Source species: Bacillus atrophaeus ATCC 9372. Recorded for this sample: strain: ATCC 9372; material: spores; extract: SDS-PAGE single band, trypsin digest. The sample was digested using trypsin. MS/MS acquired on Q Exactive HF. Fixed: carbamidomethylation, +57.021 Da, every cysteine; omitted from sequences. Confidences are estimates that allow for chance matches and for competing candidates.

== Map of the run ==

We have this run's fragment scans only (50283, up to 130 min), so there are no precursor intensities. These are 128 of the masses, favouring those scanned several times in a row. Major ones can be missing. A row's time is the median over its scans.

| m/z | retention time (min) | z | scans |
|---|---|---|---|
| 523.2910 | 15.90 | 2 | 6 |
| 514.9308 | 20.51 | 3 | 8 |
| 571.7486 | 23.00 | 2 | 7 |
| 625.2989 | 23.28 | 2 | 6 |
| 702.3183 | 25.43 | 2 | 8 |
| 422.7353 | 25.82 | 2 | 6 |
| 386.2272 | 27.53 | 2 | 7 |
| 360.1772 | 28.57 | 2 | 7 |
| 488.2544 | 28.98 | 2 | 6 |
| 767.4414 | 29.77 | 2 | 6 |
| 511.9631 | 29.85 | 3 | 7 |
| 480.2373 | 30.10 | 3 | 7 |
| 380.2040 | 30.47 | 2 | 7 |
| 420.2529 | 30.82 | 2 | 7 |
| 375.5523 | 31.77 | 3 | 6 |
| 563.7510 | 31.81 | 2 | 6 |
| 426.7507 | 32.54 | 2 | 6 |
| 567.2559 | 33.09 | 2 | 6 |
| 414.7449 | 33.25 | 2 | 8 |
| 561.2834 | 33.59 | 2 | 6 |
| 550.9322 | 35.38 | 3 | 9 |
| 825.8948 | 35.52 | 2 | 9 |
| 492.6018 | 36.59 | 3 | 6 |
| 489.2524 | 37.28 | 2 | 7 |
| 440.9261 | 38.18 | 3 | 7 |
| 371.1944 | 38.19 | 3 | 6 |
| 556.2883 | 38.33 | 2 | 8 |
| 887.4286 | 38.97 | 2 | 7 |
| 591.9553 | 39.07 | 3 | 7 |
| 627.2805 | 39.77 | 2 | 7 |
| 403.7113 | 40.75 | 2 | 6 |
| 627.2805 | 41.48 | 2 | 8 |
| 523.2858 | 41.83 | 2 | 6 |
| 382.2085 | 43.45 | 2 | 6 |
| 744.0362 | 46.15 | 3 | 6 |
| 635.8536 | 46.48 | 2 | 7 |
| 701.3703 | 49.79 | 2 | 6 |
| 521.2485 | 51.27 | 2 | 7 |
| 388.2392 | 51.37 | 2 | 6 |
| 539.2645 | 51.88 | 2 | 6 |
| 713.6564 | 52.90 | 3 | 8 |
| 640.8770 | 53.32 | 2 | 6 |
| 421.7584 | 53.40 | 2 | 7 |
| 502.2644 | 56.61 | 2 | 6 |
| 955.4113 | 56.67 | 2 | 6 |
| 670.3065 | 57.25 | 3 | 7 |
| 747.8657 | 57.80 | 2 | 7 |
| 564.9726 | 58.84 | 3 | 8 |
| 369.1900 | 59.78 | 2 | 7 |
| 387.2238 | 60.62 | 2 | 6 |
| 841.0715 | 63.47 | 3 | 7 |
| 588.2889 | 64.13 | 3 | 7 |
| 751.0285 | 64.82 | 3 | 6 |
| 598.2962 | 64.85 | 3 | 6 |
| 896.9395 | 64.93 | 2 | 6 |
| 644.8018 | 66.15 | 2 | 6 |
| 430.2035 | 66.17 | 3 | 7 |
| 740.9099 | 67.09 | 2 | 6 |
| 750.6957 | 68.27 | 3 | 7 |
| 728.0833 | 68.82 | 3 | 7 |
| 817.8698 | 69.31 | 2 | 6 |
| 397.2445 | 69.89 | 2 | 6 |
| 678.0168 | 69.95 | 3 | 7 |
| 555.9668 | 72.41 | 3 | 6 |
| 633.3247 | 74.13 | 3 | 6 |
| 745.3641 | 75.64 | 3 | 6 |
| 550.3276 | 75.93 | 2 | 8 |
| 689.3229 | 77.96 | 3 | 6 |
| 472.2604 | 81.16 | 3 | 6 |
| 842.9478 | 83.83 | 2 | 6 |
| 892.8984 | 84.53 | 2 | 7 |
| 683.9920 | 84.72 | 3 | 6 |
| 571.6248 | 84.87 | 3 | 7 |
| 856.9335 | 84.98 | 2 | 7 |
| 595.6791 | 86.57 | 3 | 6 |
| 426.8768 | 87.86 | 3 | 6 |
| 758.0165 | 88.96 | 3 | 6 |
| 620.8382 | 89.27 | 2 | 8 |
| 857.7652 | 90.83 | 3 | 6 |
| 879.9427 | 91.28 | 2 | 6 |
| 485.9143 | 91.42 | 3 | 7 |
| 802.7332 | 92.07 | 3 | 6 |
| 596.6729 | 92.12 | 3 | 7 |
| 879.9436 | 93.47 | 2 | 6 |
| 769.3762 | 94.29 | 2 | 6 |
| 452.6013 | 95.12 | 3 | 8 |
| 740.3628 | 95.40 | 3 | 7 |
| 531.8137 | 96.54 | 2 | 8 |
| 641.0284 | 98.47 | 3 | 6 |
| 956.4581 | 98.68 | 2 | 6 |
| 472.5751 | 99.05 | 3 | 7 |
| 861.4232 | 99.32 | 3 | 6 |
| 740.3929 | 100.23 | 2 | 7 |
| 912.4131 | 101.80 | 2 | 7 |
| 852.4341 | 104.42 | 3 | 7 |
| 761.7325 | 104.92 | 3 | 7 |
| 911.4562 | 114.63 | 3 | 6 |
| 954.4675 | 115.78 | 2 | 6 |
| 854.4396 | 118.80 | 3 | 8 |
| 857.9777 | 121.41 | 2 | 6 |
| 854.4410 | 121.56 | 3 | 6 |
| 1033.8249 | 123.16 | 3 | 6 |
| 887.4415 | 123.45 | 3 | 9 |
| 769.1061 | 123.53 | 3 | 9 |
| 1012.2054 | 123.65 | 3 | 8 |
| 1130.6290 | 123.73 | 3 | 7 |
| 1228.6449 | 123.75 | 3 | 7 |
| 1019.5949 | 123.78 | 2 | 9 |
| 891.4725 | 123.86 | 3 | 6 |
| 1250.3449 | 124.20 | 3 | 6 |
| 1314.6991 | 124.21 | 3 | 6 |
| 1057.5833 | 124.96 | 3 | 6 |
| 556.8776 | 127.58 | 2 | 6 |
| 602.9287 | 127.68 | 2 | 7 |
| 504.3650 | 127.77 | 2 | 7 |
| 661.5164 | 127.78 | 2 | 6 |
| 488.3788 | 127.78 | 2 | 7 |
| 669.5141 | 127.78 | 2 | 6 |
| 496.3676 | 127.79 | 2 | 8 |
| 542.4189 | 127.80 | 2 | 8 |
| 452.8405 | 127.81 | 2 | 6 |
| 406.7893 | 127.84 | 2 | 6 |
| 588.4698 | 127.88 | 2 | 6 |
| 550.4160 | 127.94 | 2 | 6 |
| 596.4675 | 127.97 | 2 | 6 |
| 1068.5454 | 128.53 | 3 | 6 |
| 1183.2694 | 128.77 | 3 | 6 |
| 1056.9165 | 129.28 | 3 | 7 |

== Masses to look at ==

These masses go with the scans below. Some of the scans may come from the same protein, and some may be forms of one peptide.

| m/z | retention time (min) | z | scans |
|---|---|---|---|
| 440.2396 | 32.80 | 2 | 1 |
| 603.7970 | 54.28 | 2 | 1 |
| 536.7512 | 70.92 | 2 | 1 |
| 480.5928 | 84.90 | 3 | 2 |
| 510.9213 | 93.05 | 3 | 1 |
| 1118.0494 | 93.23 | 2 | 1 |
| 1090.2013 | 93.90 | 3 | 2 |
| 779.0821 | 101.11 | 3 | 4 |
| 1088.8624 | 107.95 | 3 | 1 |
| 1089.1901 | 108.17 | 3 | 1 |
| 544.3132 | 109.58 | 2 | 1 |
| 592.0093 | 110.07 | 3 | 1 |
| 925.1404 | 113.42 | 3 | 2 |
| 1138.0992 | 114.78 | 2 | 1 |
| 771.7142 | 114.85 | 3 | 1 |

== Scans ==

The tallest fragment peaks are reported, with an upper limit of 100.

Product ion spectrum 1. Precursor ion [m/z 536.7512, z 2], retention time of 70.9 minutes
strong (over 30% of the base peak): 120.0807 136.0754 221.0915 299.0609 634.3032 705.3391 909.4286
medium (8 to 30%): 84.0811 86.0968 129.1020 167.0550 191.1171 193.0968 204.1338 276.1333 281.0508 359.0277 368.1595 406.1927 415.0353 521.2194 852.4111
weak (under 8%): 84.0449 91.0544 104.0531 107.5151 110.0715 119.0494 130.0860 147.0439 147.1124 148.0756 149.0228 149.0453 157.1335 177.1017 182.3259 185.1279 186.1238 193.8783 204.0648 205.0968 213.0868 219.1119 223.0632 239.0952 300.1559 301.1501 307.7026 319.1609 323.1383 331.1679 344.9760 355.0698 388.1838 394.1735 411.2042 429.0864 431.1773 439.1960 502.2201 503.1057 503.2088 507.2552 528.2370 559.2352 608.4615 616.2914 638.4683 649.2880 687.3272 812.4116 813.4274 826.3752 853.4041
Peaks accounted for: 84.0811: K-NH3 immonium; 86.0968: L/I immonium; 120.0807: F immonium; 129.1020: y1-H2O; 130.0860: y1-NH3; 136.0754: Y immonium; 147.1124: y1; 157.1335: int AL-CO; 177.1017: int GF-CO; 185.1279: int AL; 186.1238: y2-H2O; 191.1171: int FA-CO; 193.0968: a2; 204.1338: y2; 205.0968: int GF; 219.1119: int FA; 221.0915: b2; 276.1333: int GFA; 300.1559: int ALD; 301.1501: y3-H2O; 319.1609: y3; 368.1595: b3; 388.1838: y4-H2O; 406.1927: y4; 411.2042: a4; 431.1773: int LDSD; 439.1960: b4; 503.2088: y5-H2O; 521.2194: y5; 528.2370: precursor-NH3^2; 616.2914: y6-H2O; 634.3032: y6; 687.3272: y7-H2O; 705.3391: y7; 852.4111: y8; 909.4286: y9
First choice: YGFALDSDGK
Certainty: 0.99
From: Deacylase (BATR1942_10265, A0ABM5LYL4)

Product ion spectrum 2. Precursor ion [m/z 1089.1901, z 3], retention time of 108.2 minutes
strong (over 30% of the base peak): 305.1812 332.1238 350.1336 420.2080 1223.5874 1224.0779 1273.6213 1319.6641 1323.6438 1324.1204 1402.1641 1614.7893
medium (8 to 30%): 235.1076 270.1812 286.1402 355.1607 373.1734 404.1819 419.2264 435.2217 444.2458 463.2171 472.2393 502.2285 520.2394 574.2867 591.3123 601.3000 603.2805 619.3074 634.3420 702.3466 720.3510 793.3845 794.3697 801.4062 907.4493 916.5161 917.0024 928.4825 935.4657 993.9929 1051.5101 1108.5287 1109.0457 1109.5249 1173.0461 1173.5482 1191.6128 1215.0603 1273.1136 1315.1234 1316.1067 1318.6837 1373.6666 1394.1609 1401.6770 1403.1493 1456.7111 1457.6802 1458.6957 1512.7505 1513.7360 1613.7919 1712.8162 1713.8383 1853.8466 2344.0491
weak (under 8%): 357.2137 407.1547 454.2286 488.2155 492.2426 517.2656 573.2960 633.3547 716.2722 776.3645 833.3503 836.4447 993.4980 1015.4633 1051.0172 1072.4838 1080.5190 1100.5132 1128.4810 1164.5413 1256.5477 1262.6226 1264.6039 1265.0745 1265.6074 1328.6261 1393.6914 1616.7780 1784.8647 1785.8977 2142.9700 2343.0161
Peaks accounted for: 235.1076: b2; 270.1812: int LGV; 286.1402: int DLG; 305.1812: y3; 332.1238: b3-H2O; 350.1336: b3; 357.2137: int GVTV; 373.1734: int SDLG; 420.2080: y4; 435.2217: a4; 454.2286: y8^2; 463.2171: b4; 492.2426: a5; 502.2285: b5-H2O; 520.2394: b5; 591.3123: a6; 601.3000: b6-H2O; 619.3074: b6; 634.3420: y6; 702.3466: b7-H2O; 720.3510: b7; 776.3645: y7-H2O; 794.3697: y7; 801.4062: b8-H2O; 907.4493: y8; 993.9929: y20^2; 1051.5101: y21^2; 1100.5132: y22-NH3^2; 1109.0457: y22^2; 1164.5413: b11; 1173.5482: y23^2; 1191.6128: y11; 1215.0603: y24-H2O^2; 1224.0779: y24^2; 1262.6226: y12; 1264.6039: y25-H2O^2; 1265.0745: y25-NH3^2; 1273.6213: y25^2; 1315.1234: y26-H2O^2; 1319.6641: y13; 1324.1204: y26^2; 1373.6666: y27^2; 1402.1641: y28^2; 1456.7111: y14; 1458.6957: y29^2; 1513.7360: y15; 1614.7893: y16; 1713.8383: y17; 1784.8647: y18
First choice: FSDLGVTVTEDDTTAVTGHGAGNLICTLN[Deamidated]GTK
Certainty: 0.98
From: Deacylase (BATR1942_10265, A0ABM5LYL4)

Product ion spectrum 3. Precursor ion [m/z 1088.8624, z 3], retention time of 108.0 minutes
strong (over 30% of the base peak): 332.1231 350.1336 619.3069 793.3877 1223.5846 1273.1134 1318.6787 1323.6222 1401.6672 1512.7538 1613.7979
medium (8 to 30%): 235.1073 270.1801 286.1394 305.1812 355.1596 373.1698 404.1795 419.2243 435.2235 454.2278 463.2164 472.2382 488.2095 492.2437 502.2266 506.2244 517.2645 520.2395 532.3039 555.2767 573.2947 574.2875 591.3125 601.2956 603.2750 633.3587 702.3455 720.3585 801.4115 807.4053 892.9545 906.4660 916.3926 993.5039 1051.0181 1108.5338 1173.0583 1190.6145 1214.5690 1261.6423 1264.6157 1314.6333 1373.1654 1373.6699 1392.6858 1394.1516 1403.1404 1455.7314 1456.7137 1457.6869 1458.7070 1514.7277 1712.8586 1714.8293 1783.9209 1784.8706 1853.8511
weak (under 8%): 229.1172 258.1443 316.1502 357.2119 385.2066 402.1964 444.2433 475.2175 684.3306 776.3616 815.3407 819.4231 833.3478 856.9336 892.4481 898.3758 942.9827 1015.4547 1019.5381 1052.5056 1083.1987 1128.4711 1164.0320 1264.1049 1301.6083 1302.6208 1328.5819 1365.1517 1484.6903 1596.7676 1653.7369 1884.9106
Compared with scan 2, this peptide measures about 0.98 Da lighter. The peaks in common include that scan's b2, b3, b4, b5, b6, b7 and y3. Moved by the same mass: scan 2's y4 to 419.2243, y6 to 633.3587, y7 to 793.3877, y8 to 906.4660, y11 to 1190.6145.
Peaks accounted for: 229.1172: int DL; 235.1073: b2; 258.1443: y5-NH3^2; 270.1801: int LGV; 286.1394: int DLG; 305.1812: y3; 316.1502: int SDL; 332.1231: b3-H2O; 350.1336: b3; 357.2119: int GVTV; 373.1698: int SDLG; 385.2066: int DLGV; 402.1964: y4-NH3; 419.2243: y4; 435.2235: a4; 463.2164: b4; 492.2437: a5; 502.2266: b5-H2O; 520.2395: b5; 532.3039: y5; 591.3125: a6; 601.2956: b6-H2O; 619.3069: b6; 633.3587: y6; 702.3455: b7-H2O; 720.3585: b7; 776.3616: y7-NH3; 793.3877: y7; 801.4115: b8-H2O; 807.4053: y16^2; 819.4231: b8; 856.9336: y17^2; 892.4481: y18^2; 892.9545: y18^2 isotope; 906.4660: y8; 942.9827: y19^2; 993.5039: y20^2; 1019.5381: y9; 1051.0181: y21^2; 1083.1987: precursor-NH3^3; 1108.5338: y22^2; 1164.0320: y23-H2O^2; 1173.0583: y23^2; 1190.6145: y11; 1214.5690: y24-H2O^2; 1223.5846: y24^2; 1261.6423: y12; 1264.1049: y25-H2O^2; 1264.6157: y25-NH3^2; 1273.1134: y25^2; 1314.6333: y26-H2O^2; 1318.6787: y13; 1323.6222: y26^2; 1373.1654: y27^2; 1373.6699: y27^2 isotope; 1392.6858: y28-H2O^2; 1401.6672: y28^2; 1455.7314: y14; 1512.7538: y15; 1596.7676: y16-NH3; 1613.7979: y16; 1712.8586: y17; 1783.9209: y18
First choice: FSDLGVTVTEDDTTAVTGHGAGNLICTLNGTK
Certainty: 0.99
From: Deacylase (BATR1942_10265, A0ABM5LYL4)

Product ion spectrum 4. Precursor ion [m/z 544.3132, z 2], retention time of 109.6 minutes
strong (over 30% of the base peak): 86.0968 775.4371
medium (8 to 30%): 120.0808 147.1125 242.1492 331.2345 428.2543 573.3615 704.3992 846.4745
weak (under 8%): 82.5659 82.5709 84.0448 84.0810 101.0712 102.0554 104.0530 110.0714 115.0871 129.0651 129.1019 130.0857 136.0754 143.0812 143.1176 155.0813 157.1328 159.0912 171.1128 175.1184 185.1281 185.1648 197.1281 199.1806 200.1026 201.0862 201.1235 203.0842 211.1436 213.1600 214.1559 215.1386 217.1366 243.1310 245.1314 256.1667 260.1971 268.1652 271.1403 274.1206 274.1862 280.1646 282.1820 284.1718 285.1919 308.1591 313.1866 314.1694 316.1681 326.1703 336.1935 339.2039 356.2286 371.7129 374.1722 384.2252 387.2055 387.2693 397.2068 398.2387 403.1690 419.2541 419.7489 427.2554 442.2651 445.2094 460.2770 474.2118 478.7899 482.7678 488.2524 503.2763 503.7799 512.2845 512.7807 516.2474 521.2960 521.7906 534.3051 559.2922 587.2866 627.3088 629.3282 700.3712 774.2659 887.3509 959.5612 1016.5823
Peaks accounted for: 84.0448: E-H2O immonium; 84.0810: K-NH3 immonium; 86.0968: L/I immonium; 101.0712: a2; 102.0554: E immonium; 104.0530: M immonium; 115.0871: int AA-CO; 129.0651: b2; 129.1019: y1-H2O; 130.0857: y1-NH3; 143.0812: int AA; 143.1176: int GL-CO; 147.1125: y1; 157.1328: int LA-CO; 171.1128: int GL; 185.1281: int LA; 201.0862: int EA; 203.0842: int AM; 214.1559: a3; 217.1366: int ML-CO; 242.1492: b3; 245.1314: int ML; 256.1667: int LAA; 260.1971: y2; 274.1206: int AAM; 285.1919: a4; 313.1866: b4; 314.1694: int LEA; 316.1681: int AML; 331.2345: y3; 356.2286: a5; 374.1722: int MLE; 384.2252: b5; 387.2055: int LAAM; 427.2554: int LEAI; 442.2651: y4-H2O; 445.2094: int AMLE; 460.2770: y4; 573.3615: y5; 704.3992: y6; 775.4371: y7; 846.4745: y8; 959.5612: y9; 1016.5823: y10
First choice: AGLAAMLEAIK
Certainty: 0.99
From: Deacylase (BATR1942_10265, A0ABM5LYL4)

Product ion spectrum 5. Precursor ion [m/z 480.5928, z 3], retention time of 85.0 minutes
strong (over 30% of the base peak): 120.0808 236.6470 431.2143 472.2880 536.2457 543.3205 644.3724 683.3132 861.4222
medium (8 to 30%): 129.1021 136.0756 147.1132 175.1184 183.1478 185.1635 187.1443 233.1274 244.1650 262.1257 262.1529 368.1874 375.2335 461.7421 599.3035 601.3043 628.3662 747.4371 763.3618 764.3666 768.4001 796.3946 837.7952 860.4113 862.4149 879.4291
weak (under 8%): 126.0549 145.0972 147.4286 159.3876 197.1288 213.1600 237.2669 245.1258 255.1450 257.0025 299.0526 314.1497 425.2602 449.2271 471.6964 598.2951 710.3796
Peaks accounted for: 120.0808: F immonium; 136.0756: Y immonium; 175.1184: y1; 236.6470: y4^2; 245.1258: y2-NH3; 262.1529: y2; 375.2335: y3; 449.2271: b7^2; 472.2880: y4; 536.2457: b4; 543.3205: y5; 644.3724: y6; 683.3132: b5; 768.4001: a6; 796.3946: b6; 879.4291: b7-H2O
First choice: RTYDFLTAPLSR
Certainty: 0.99
From: Transport permease protein (BATR1942_00945, A0ABM5LTH9)

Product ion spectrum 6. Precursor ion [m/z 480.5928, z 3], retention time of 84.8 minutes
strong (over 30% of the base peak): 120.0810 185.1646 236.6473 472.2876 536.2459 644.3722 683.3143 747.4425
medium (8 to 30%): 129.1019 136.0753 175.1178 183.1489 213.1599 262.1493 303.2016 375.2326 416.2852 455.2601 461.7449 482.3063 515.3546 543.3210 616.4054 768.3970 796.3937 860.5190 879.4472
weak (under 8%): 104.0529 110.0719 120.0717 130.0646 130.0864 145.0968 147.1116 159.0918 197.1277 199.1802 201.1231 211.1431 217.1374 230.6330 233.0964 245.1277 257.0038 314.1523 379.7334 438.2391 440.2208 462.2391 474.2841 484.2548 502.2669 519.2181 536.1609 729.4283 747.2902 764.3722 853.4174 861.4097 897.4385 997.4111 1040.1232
The same precursor as scan 5 and at about the same time. Shared peaks include that scan's b6, y1, y2, y3, y4, y4^2, y5 and y6.
Peaks accounted for: 120.0810: F immonium; 136.0753: Y immonium; 175.1178: y1; 183.1489: int PL-CO; 201.1231: int LS; 211.1431: int PL; 236.6473: y4^2; 245.1277: y2-NH3; 262.1493: y2; 375.2326: y3; 440.2208: b7-H2O^2; 455.2601: y4-NH3; 472.2876: y4; 519.2181: b4-NH3; 536.2459: b4; 543.3210: y5; 644.3722: y6; 683.3143: b5; 768.3970: a6; 796.3937: b6; 897.4385: b7
First choice: RTYDFLTAPLSR
Certainty: 0.99
From: Transport permease protein (BATR1942_00945, A0ABM5LTH9)
Probable second peptide in the scan: VIMTVLGVK (2+, m/z 480.30): 147.1116: y1; 213.1599: b2; 303.2016: y3; 416.2852: y4; 515.3546: y5; 747.4425: y7; 860.5190: y8

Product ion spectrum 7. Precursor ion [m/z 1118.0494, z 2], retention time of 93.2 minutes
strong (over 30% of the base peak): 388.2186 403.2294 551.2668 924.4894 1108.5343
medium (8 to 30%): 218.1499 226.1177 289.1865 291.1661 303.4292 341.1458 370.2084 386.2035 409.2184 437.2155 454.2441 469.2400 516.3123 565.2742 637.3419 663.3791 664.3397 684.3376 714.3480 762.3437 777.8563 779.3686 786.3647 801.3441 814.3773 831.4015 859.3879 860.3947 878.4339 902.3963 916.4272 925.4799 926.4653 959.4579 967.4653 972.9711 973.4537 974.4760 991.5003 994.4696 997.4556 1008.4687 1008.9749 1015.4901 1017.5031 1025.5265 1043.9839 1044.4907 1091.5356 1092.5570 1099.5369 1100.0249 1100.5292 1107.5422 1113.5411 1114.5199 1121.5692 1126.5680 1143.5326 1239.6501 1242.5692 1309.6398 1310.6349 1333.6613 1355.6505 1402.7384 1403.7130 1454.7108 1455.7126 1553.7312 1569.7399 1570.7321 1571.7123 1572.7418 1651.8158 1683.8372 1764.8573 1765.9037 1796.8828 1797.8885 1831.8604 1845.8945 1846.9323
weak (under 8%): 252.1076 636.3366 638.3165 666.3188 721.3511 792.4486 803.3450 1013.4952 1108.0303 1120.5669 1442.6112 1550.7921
Peaks accounted for: nothing assigned
First choice: none found

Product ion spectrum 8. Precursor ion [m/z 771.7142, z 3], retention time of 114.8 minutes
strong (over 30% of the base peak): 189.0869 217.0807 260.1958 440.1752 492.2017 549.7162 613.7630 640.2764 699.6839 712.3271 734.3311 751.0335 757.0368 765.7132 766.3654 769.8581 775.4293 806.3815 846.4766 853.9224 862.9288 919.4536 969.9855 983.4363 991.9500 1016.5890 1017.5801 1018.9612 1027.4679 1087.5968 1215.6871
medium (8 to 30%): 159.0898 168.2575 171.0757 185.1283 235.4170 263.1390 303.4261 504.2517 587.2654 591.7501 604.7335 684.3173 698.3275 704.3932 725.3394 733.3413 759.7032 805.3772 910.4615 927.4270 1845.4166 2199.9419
Against scan 4, the neutral mass is about 1225.51 Da heavier. Recurring here: scan 4's y2, y6, y7, y8 and y10.
Peaks accounted for: 185.1283: int LA; 189.0869: a2; 217.0807: b2; 260.1958: y2; 613.7630: b12^2; 640.2764: b13-H2O^2; 699.6839: y21^3; 704.3932: y6; 725.3394: b15-H2O^2; 733.3413: y14-H2O^2; 734.3311: b15^2; 765.7132: precursor-H2O^3; 769.8581: b16^2; 775.4293: y7; 805.3772: b17^2; 806.3815: y16^2; 846.4766: y8; 853.9224: y17-H2O^2; 862.9288: y17^2; 910.4615: y18-H2O^2; 919.4536: y18^2; 927.4270: b19^2; 969.9855: y19^2; 983.4363: b20-NH3^2; 991.9500: b20^2; 1016.5890: y10; 1018.9612: b21-NH3^2; 1027.4679: b21^2; 1087.5968: y11; 1215.6871: y12
First choice: TDGTTILGADDKAGLAAMLEAIK with a calcium ion in place of two protons (+37.947 Da); the site is not settled
Certainty: 0.90
From: Deacylase (BATR1942_10265, A0ABM5LYL4)

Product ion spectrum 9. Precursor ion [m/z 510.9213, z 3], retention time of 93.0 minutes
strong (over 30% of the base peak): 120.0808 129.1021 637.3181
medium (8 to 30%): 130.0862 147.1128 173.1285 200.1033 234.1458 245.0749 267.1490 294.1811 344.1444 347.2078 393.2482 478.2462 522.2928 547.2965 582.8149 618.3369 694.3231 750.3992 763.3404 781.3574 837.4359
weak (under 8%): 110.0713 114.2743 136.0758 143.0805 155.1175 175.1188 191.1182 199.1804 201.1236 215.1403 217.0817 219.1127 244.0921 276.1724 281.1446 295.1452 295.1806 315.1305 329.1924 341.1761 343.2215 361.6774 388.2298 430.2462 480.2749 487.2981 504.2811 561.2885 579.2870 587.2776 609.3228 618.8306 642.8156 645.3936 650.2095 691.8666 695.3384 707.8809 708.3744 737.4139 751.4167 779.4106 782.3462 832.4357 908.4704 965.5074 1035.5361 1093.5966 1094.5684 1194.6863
Peaks accounted for: 120.0808: F immonium; 129.1021: y1-H2O; 130.0862: y1-NH3; 147.1128: y1; 173.1285: int SI-CO; 191.1182: int AF-CO; 201.1236: int SI; 217.0817: int TD; 219.1127: int AF; 245.0749: int DE; 276.1724: y2-H2O; 281.1446: b5-H2O^2; 294.1811: y2; 344.1444: int DEV; 347.2078: b3; 393.2482: y3; 478.2462: b4; 504.2811: y4-H2O; 522.2928: y4; 561.2885: b5-H2O; 637.3181: y5; 694.3231: b6; 750.3992: y6; 763.3404: b7-H2O; 781.3574: b7; 837.4359: y7
First choice: KAFMTDSIDEVFK
Certainty: 0.99
From: Transport permease protein (BATR1942_00945, A0ABM5LTH9)

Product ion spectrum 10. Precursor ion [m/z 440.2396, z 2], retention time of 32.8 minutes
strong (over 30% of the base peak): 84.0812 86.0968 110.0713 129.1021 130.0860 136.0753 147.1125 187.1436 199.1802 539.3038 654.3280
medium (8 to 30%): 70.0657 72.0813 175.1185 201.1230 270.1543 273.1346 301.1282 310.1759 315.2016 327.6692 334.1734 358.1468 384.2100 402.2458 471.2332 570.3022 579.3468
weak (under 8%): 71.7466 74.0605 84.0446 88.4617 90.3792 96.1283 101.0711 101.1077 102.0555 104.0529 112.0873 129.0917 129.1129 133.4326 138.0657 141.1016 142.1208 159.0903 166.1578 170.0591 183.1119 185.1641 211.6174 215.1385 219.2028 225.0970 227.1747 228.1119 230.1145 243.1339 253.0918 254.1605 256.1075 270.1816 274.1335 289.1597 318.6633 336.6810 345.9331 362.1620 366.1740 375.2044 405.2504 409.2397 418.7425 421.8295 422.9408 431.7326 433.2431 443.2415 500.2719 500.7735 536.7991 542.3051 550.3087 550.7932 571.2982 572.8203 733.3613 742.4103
Peaks accounted for: 72.0813: V immonium; 84.0812: K-NH3 immonium; 86.0968: L/I immonium; 101.1077: K immonium; 110.0713: H immonium; 129.1021: y1-H2O; 130.0860: y1-NH3; 136.0753: Y immonium; 147.1125: y1; 270.1816: int GIV; 273.1346: a2; 301.1282: b2; 310.1759: y2; 334.1734: int YGI; 358.1468: b3; 409.2397: y3; 433.2431: int YGIV; 443.2415: a4; 471.2332: b4; 542.3051: a5; 570.3022: b5; 579.3468: y5; 733.3613: b6; 742.4103: y6
First choice: HYGIVYK
Certainty: 0.99
From: Transport permease protein (BATR1942_00945, A0ABM5LTH9)

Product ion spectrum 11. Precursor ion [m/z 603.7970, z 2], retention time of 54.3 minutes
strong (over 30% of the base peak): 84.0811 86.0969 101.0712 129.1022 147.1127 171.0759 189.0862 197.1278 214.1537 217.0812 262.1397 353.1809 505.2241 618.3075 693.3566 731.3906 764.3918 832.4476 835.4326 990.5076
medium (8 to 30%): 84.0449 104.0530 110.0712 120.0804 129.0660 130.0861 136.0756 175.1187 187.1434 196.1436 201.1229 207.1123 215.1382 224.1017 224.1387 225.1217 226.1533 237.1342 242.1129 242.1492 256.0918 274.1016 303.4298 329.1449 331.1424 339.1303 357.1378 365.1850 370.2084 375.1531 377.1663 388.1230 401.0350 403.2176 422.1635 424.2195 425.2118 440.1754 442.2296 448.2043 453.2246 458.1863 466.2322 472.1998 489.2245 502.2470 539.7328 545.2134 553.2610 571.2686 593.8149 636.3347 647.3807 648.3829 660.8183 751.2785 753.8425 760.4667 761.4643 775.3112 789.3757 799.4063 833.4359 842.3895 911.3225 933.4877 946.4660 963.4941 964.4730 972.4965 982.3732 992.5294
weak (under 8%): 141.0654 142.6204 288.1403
Peaks accounted for: 84.0811: K-NH3 immonium; 86.0969: L/I immonium; 129.1022: y1-H2O; 130.0861: y1-NH3; 147.1127: y1; 189.0862: a2; 217.0812: b2; 256.0918: b3-H2O; 262.1397: y2; 274.1016: b3; 357.1378: b4-H2O; 375.1531: b4; 377.1663: y3; 448.2043: y4; 458.1863: b5-H2O; 505.2241: y5; 571.2686: b6-H2O; 618.3075: y6; 731.3906: y7; 832.4476: y8; 933.4877: y9; 972.4965: y10-H2O; 990.5076: y10
First choice: TDGTTILGADDK
Certainty: 0.99
From: Deacylase (BATR1942_10265, A0ABM5LYL4)
Probable second peptide in the scan: QLQAAGGITSMK (2+, m/z 602.82): 242.1492: b2; 365.1850: y3; 370.2084: b3; 466.2322: y4; 636.3347: y6; 693.3566: y7; 764.3918: y8; 835.4326: y9; 963.4941: y10

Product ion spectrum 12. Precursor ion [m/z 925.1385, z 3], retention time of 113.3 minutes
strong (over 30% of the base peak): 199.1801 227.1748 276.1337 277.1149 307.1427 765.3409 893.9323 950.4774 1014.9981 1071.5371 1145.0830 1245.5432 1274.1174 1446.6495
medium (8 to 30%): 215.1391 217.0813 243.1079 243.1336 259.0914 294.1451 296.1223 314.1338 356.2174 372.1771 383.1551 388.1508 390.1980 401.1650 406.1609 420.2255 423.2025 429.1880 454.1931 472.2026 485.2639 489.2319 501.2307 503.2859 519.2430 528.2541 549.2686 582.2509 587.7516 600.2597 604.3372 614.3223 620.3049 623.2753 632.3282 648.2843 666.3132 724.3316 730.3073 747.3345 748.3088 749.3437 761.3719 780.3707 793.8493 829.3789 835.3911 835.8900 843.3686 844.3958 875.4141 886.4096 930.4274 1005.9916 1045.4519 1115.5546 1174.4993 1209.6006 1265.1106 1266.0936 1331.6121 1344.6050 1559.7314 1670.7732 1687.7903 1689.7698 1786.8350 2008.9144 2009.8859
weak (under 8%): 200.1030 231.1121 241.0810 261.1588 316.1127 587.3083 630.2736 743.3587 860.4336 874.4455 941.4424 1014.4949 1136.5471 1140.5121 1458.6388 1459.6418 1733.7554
Peaks accounted for: 199.1801: a2; 215.1391: int LE-CO; 217.0813: int SE; 227.1748: b2; 241.0810: int EE-H2O; 243.1336: int LE; 259.0914: int EE; 261.1588: int FL; 277.1149: int EF; 307.1427: y2; 356.2174: b3; 372.1771: int LEE; 388.1508: int EEF-H2O; 390.1980: int EFL; 406.1609: int EEF; 420.2255: y3; 485.2639: b4; 503.2859: int FLEL; 519.2430: int LEEF; 549.2686: y4; 614.3223: b5-H2O; 620.3049: y5; 632.3282: b5; 666.3132: y11^2; 749.3437: y6; 780.3707: y13^2; 835.3911: y14-H2O^2; 835.8900: y14-NH3^2; 844.3958: y14^2; 874.4455: b7; 886.4096: y7; 893.9323: y15^2; 950.4774: y16^2; 1005.9916: y17-H2O^2; 1014.4949: y8; 1014.9981: y17^2; 1071.5371: y18^2; 1115.5546: y9; 1136.5471: y19-NH3^2; 1145.0830: y19^2; 1209.6006: y20^2; 1265.1106: y21-H2O^2; 1274.1174: y21^2; 1331.6121: y11; 1446.6495: y12; 1559.7314: y13; 1670.7732: y14-NH3; 1687.7903: y14; 1786.8350: y15
First choice: LLEEFLELVQIDSETKHEAEICK
Certainty: 0.99
From: Deacylase (BATR1942_10265, A0ABM5LYL4)
Probable second peptide in the scan: YQHVSDVTDEAVNQFFQPSESAQF (3+, m/z 925.09): 294.1451: y2; 429.1880: b3; 528.2541: b4; 765.3409: y7; 829.3789: b7; 930.4274: b8; 1045.4519: b9; 1174.4993: b10; 1245.5432: b11; 1344.6050: b12; 1458.6388: b13

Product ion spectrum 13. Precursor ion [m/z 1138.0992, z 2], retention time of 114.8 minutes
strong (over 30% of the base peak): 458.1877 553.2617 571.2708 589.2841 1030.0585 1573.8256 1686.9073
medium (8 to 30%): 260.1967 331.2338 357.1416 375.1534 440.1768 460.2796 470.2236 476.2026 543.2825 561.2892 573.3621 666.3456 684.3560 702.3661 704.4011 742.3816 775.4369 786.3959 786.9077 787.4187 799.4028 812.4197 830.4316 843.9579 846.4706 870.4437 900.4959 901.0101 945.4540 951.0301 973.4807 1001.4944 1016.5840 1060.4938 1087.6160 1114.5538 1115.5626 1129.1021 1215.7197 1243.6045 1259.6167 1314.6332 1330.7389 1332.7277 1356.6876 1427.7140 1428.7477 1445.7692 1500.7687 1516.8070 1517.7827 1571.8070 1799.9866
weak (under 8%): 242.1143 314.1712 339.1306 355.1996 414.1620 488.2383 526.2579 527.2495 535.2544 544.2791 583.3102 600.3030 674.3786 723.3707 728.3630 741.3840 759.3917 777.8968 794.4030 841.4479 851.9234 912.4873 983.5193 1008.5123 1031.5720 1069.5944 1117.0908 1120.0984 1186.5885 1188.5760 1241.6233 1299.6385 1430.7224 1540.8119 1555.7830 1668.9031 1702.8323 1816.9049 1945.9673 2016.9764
Compared with scan 8, this peptide measures about 37.94 Da lighter. Recurring here: that scan's y2, y6, y7, y8, y10 and y11. Shifted by that mass, divided by the ion's charge: scan 8's b17^2 to 786.3959, b21^2 to 1008.5123, y16^2 to 787.4187, y17^2 to 843.9579, y18^2 to 900.4959.
Peaks accounted for: 260.1967: y2; 314.1712: int LEA; 331.2338: y3; 357.1416: b4-H2O; 375.1534: b4; 458.1877: b5-H2O; 460.2796: y4; 476.2026: b5; 561.2892: a6; 571.2708: b6-H2O; 573.3621: y5; 589.2841: b6; 684.3560: b7-H2O; 702.3661: b7; 704.4011: y6; 741.3840: b8-H2O; 742.3816: b16-NH3^2; 759.3917: b8; 775.4369: y7; 777.8968: b17-NH3^2; 786.3959: b17^2; 787.4187: y16^2; 812.4197: b9-H2O; 830.4316: b9; 843.9579: y17^2; 846.4706: y8; 851.9234: b18^2; 900.4959: y18^2; 945.4540: b10; 951.0301: y19^2; 1008.5123: b21^2; 1016.5840: y10; 1030.0585: y21^2; 1060.4938: b11; 1069.5944: y11-H2O; 1087.6160: y11; 1129.1021: precursor-H2O^2; 1188.5760: b12; 1215.7197: y12; 1241.6233: b13-H2O; 1259.6167: b13; 1330.7389: y13; 1428.7477: y14-NH3; 1445.7692: y14; 1500.7687: b16; 1516.8070: y15; 1571.8070: b17; 1573.8256: y16; 1668.9031: y17-H2O; 1686.9073: y17; 1702.8323: b18; 1799.9866: y18
First choice: TDGTTILGADDKAGLAAMLEAIK
Certainty: 0.99
From: Deacylase (BATR1942_10265, A0ABM5LYL4)

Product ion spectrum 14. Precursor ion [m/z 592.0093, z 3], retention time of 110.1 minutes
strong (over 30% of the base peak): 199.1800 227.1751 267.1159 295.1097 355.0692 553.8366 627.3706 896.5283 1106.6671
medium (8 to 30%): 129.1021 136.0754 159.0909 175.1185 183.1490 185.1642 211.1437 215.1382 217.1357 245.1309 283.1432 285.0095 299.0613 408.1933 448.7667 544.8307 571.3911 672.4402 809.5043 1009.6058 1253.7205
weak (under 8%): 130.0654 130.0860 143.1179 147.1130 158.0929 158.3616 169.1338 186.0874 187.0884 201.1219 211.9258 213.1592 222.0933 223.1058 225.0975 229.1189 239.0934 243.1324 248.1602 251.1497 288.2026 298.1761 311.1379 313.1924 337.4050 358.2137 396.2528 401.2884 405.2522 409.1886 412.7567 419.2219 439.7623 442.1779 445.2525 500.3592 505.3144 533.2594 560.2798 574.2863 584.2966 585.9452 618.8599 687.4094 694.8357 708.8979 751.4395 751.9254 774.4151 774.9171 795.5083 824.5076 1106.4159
Peaks accounted for: 136.0754: Y immonium; 158.0929: y1-NH3; 175.1185: y1; 183.1490: int PI-CO; 185.1642: int VL-CO; 199.1800: a2; 201.1219: int IS; 211.1437: int PI; 213.1592: int VL; 217.1357: int IM-CO; 225.0975: int SH; 227.1751: b2; 245.1309: int IM; 267.1159: int MY-CO; 283.1432: int YF-CO; 288.2026: y2; 295.1097: int MY; 298.1761: int PIS; 311.1379: int YF; 358.2137: b3; 396.2528: y7-H2O^2; 401.2884: y3; 405.2522: y7^2; 408.1933: int IMY; 439.7623: y8-H2O^2; 442.1779: int MYF; 448.7667: y8^2; 500.3592: y4; 505.3144: y9^2; 544.8307: y10-H2O^2; 553.8366: y10^2; 571.3911: y5; 618.8599: y11-NH3^2; 627.3706: y11^2; 672.4402: y6; 708.8979: y12^2; 774.4151: y13^2; 774.9171: y13^2 isotope; 809.5043: y7; 896.5283: y8; 1009.6058: y9; 1106.6671: y10; 1253.7205: y11
First choice: IIMYFPISHTAVLLR
Certainty: 0.99
From: Transport permease protein (BATR1942_00945, A0ABM5LTH9)

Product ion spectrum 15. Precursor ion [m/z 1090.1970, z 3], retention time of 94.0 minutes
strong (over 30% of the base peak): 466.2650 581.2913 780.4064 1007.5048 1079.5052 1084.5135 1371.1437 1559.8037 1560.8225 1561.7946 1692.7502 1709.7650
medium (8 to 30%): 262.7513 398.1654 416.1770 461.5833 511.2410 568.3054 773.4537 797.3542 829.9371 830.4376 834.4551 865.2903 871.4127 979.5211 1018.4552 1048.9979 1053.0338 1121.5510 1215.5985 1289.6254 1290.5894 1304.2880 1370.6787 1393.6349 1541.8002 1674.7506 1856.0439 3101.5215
Peaks accounted for: 398.1654: b4-H2O; 416.1770: b4; 466.2650: y4; 568.3054: y10^2; 581.2913: y5; 780.4064: y15^2; 797.3542: b14-NH3^2; 829.9371: y16^2; 830.4376: y16^2 isotope; 1007.5048: y9; 1053.0338: y20^2; 1084.5135: precursor-NH3^3; 1121.5510: y21^2; 1215.5985: y23^2; 1370.6787: y25^2; 1393.6349: b26-NH3^2; 1541.8002: y15-H2O; 1559.8037: y15; 1692.7502: b15-NH3; 1709.7650: b15
First choice: QADTIYFTSHMDTVVPGNGVKPTVEN[Deamidated]GYVK
Certainty: 0.90
From: Deacylase (BATR1942_10265, A0ABM5LYL4)

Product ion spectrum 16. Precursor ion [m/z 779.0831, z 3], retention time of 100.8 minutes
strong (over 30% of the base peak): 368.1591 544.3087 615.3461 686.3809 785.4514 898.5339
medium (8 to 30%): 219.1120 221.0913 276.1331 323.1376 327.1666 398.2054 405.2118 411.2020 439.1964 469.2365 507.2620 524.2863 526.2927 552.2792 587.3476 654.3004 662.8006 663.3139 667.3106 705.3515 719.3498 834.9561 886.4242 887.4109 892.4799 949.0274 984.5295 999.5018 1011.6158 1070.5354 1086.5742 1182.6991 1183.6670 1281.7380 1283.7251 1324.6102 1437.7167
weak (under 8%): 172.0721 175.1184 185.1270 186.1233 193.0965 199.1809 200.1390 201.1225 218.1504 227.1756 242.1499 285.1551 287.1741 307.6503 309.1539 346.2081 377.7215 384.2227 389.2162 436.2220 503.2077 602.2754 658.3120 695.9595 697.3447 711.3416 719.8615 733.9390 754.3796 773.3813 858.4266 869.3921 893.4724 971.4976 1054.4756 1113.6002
Relative to scan 1, this peptide measures about 1262.74 Da heavier. The peaks in common include that scan's b2, b3 and b4.
Peaks accounted for: 172.0721: int GN; 185.1270: int AL; 186.1233: int GK; 193.0965: a2; 199.1809: int II-CO; 200.1390: y2-H2O; 201.1225: y2-NH3; 218.1504: y2; 219.1120: int FA; 221.0913: b2; 227.1756: int II; 242.1499: int VAA; 276.1331: int GFA; 285.1551: int GNI; 309.1539: int PTQ-H2O; 327.1666: int PTQ; 346.2081: y3; 368.1591: b3; 384.2227: y8-H2O^2; 389.2162: int GFAL; 398.2054: int APTQ; 411.2020: a4; 439.1964: b4; 524.2863: a5; 526.2927: y5-H2O; 544.3087: y5; 552.2792: b5; 615.3461: y6; 654.3004: b13-NH3^2; 662.8006: b13^2; 667.3106: b6; 686.3809: y7; 719.3498: b14^2; 733.9390: y15^2; 785.4514: y8; 834.9561: y17^2; 892.4799: y18^2; 898.5339: y9; 949.0274: y19^2; 984.5295: y20^2; 1011.6158: y10; 1054.4756: b10; 1086.5742: y22^2; 1182.6991: y12; 1281.7380: y13; 1324.6102: b13; 1437.7167: b14
First choice: YGFALDSDGKVGNIIVAAPTQAK
Certainty: 0.99
From: Deacylase (BATR1942_10265, A0ABM5LYL4)

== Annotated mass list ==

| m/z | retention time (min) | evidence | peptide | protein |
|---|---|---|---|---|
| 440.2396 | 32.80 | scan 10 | HYGIVYK | Transport permease protein (A0ABM5LTH9) |
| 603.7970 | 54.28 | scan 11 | TDGTTILGADDK | Deacylase (A0ABM5LYL4) |
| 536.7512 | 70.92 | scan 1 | YGFALDSDGK | Deacylase (A0ABM5LYL4) |
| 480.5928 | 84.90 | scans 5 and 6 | RTYDFLTAPLSR | Transport permease protein (A0ABM5LTH9) |
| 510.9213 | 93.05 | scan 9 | KAFMTDSIDEVFK | Transport permease protein (A0ABM5LTH9) |
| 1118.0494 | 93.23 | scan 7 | unknown | - |
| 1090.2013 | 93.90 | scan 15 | QADTIYFTSHMDTVVPGNGVKPTVEN[Deamidated]GYVK | Deacylase (A0ABM5LYL4) |
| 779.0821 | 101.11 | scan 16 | YGFALDSDGKVGNIIVAAPTQAK | Deacylase (A0ABM5LYL4) |
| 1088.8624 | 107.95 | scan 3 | FSDLGVTVTEDDTTAVTGHGAGNLICTLNGTK | Deacylase (A0ABM5LYL4) |
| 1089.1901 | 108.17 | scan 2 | FSDLGVTVTEDDTTAVTGHGAGNLICTLN[Deamidated]GTK | Deacylase (A0ABM5LYL4) |
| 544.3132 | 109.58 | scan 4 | AGLAAMLEAIK | Deacylase (A0ABM5LYL4) |
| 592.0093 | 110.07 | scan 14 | IIMYFPISHTAVLLR | Transport permease protein (A0ABM5LTH9) |
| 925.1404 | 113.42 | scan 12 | LLEEFLELVQIDSETKHEAEICK | Deacylase (A0ABM5LYL4) |
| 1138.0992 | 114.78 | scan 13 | TDGTTILGADDKAGLAAMLEAIK | Deacylase (A0ABM5LYL4) |
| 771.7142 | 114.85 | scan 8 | TDGTTILGADDKAGLAAMLEAIK plus a calcium ion in place of two protons (+37.947 Da), site not determined | Deacylase (A0ABM5LYL4) |

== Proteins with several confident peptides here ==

- Scans 1, 2, 3, 4, 8, 11, 12, 13, 15 and 16: 8 peptides of Deacylase (BATR1942_10265, A0ABM5LYL4). These scans cover residues 7-29, 35-119 and 158-180 of its 371 residues.
- Scans 5, 6, 9, 10 and 14: 4 peptides of Transport permease protein (BATR1942_00945, A0ABM5LTH9). These scans cover residues 94-105, 210-237 and 250-256 of its 291 residues.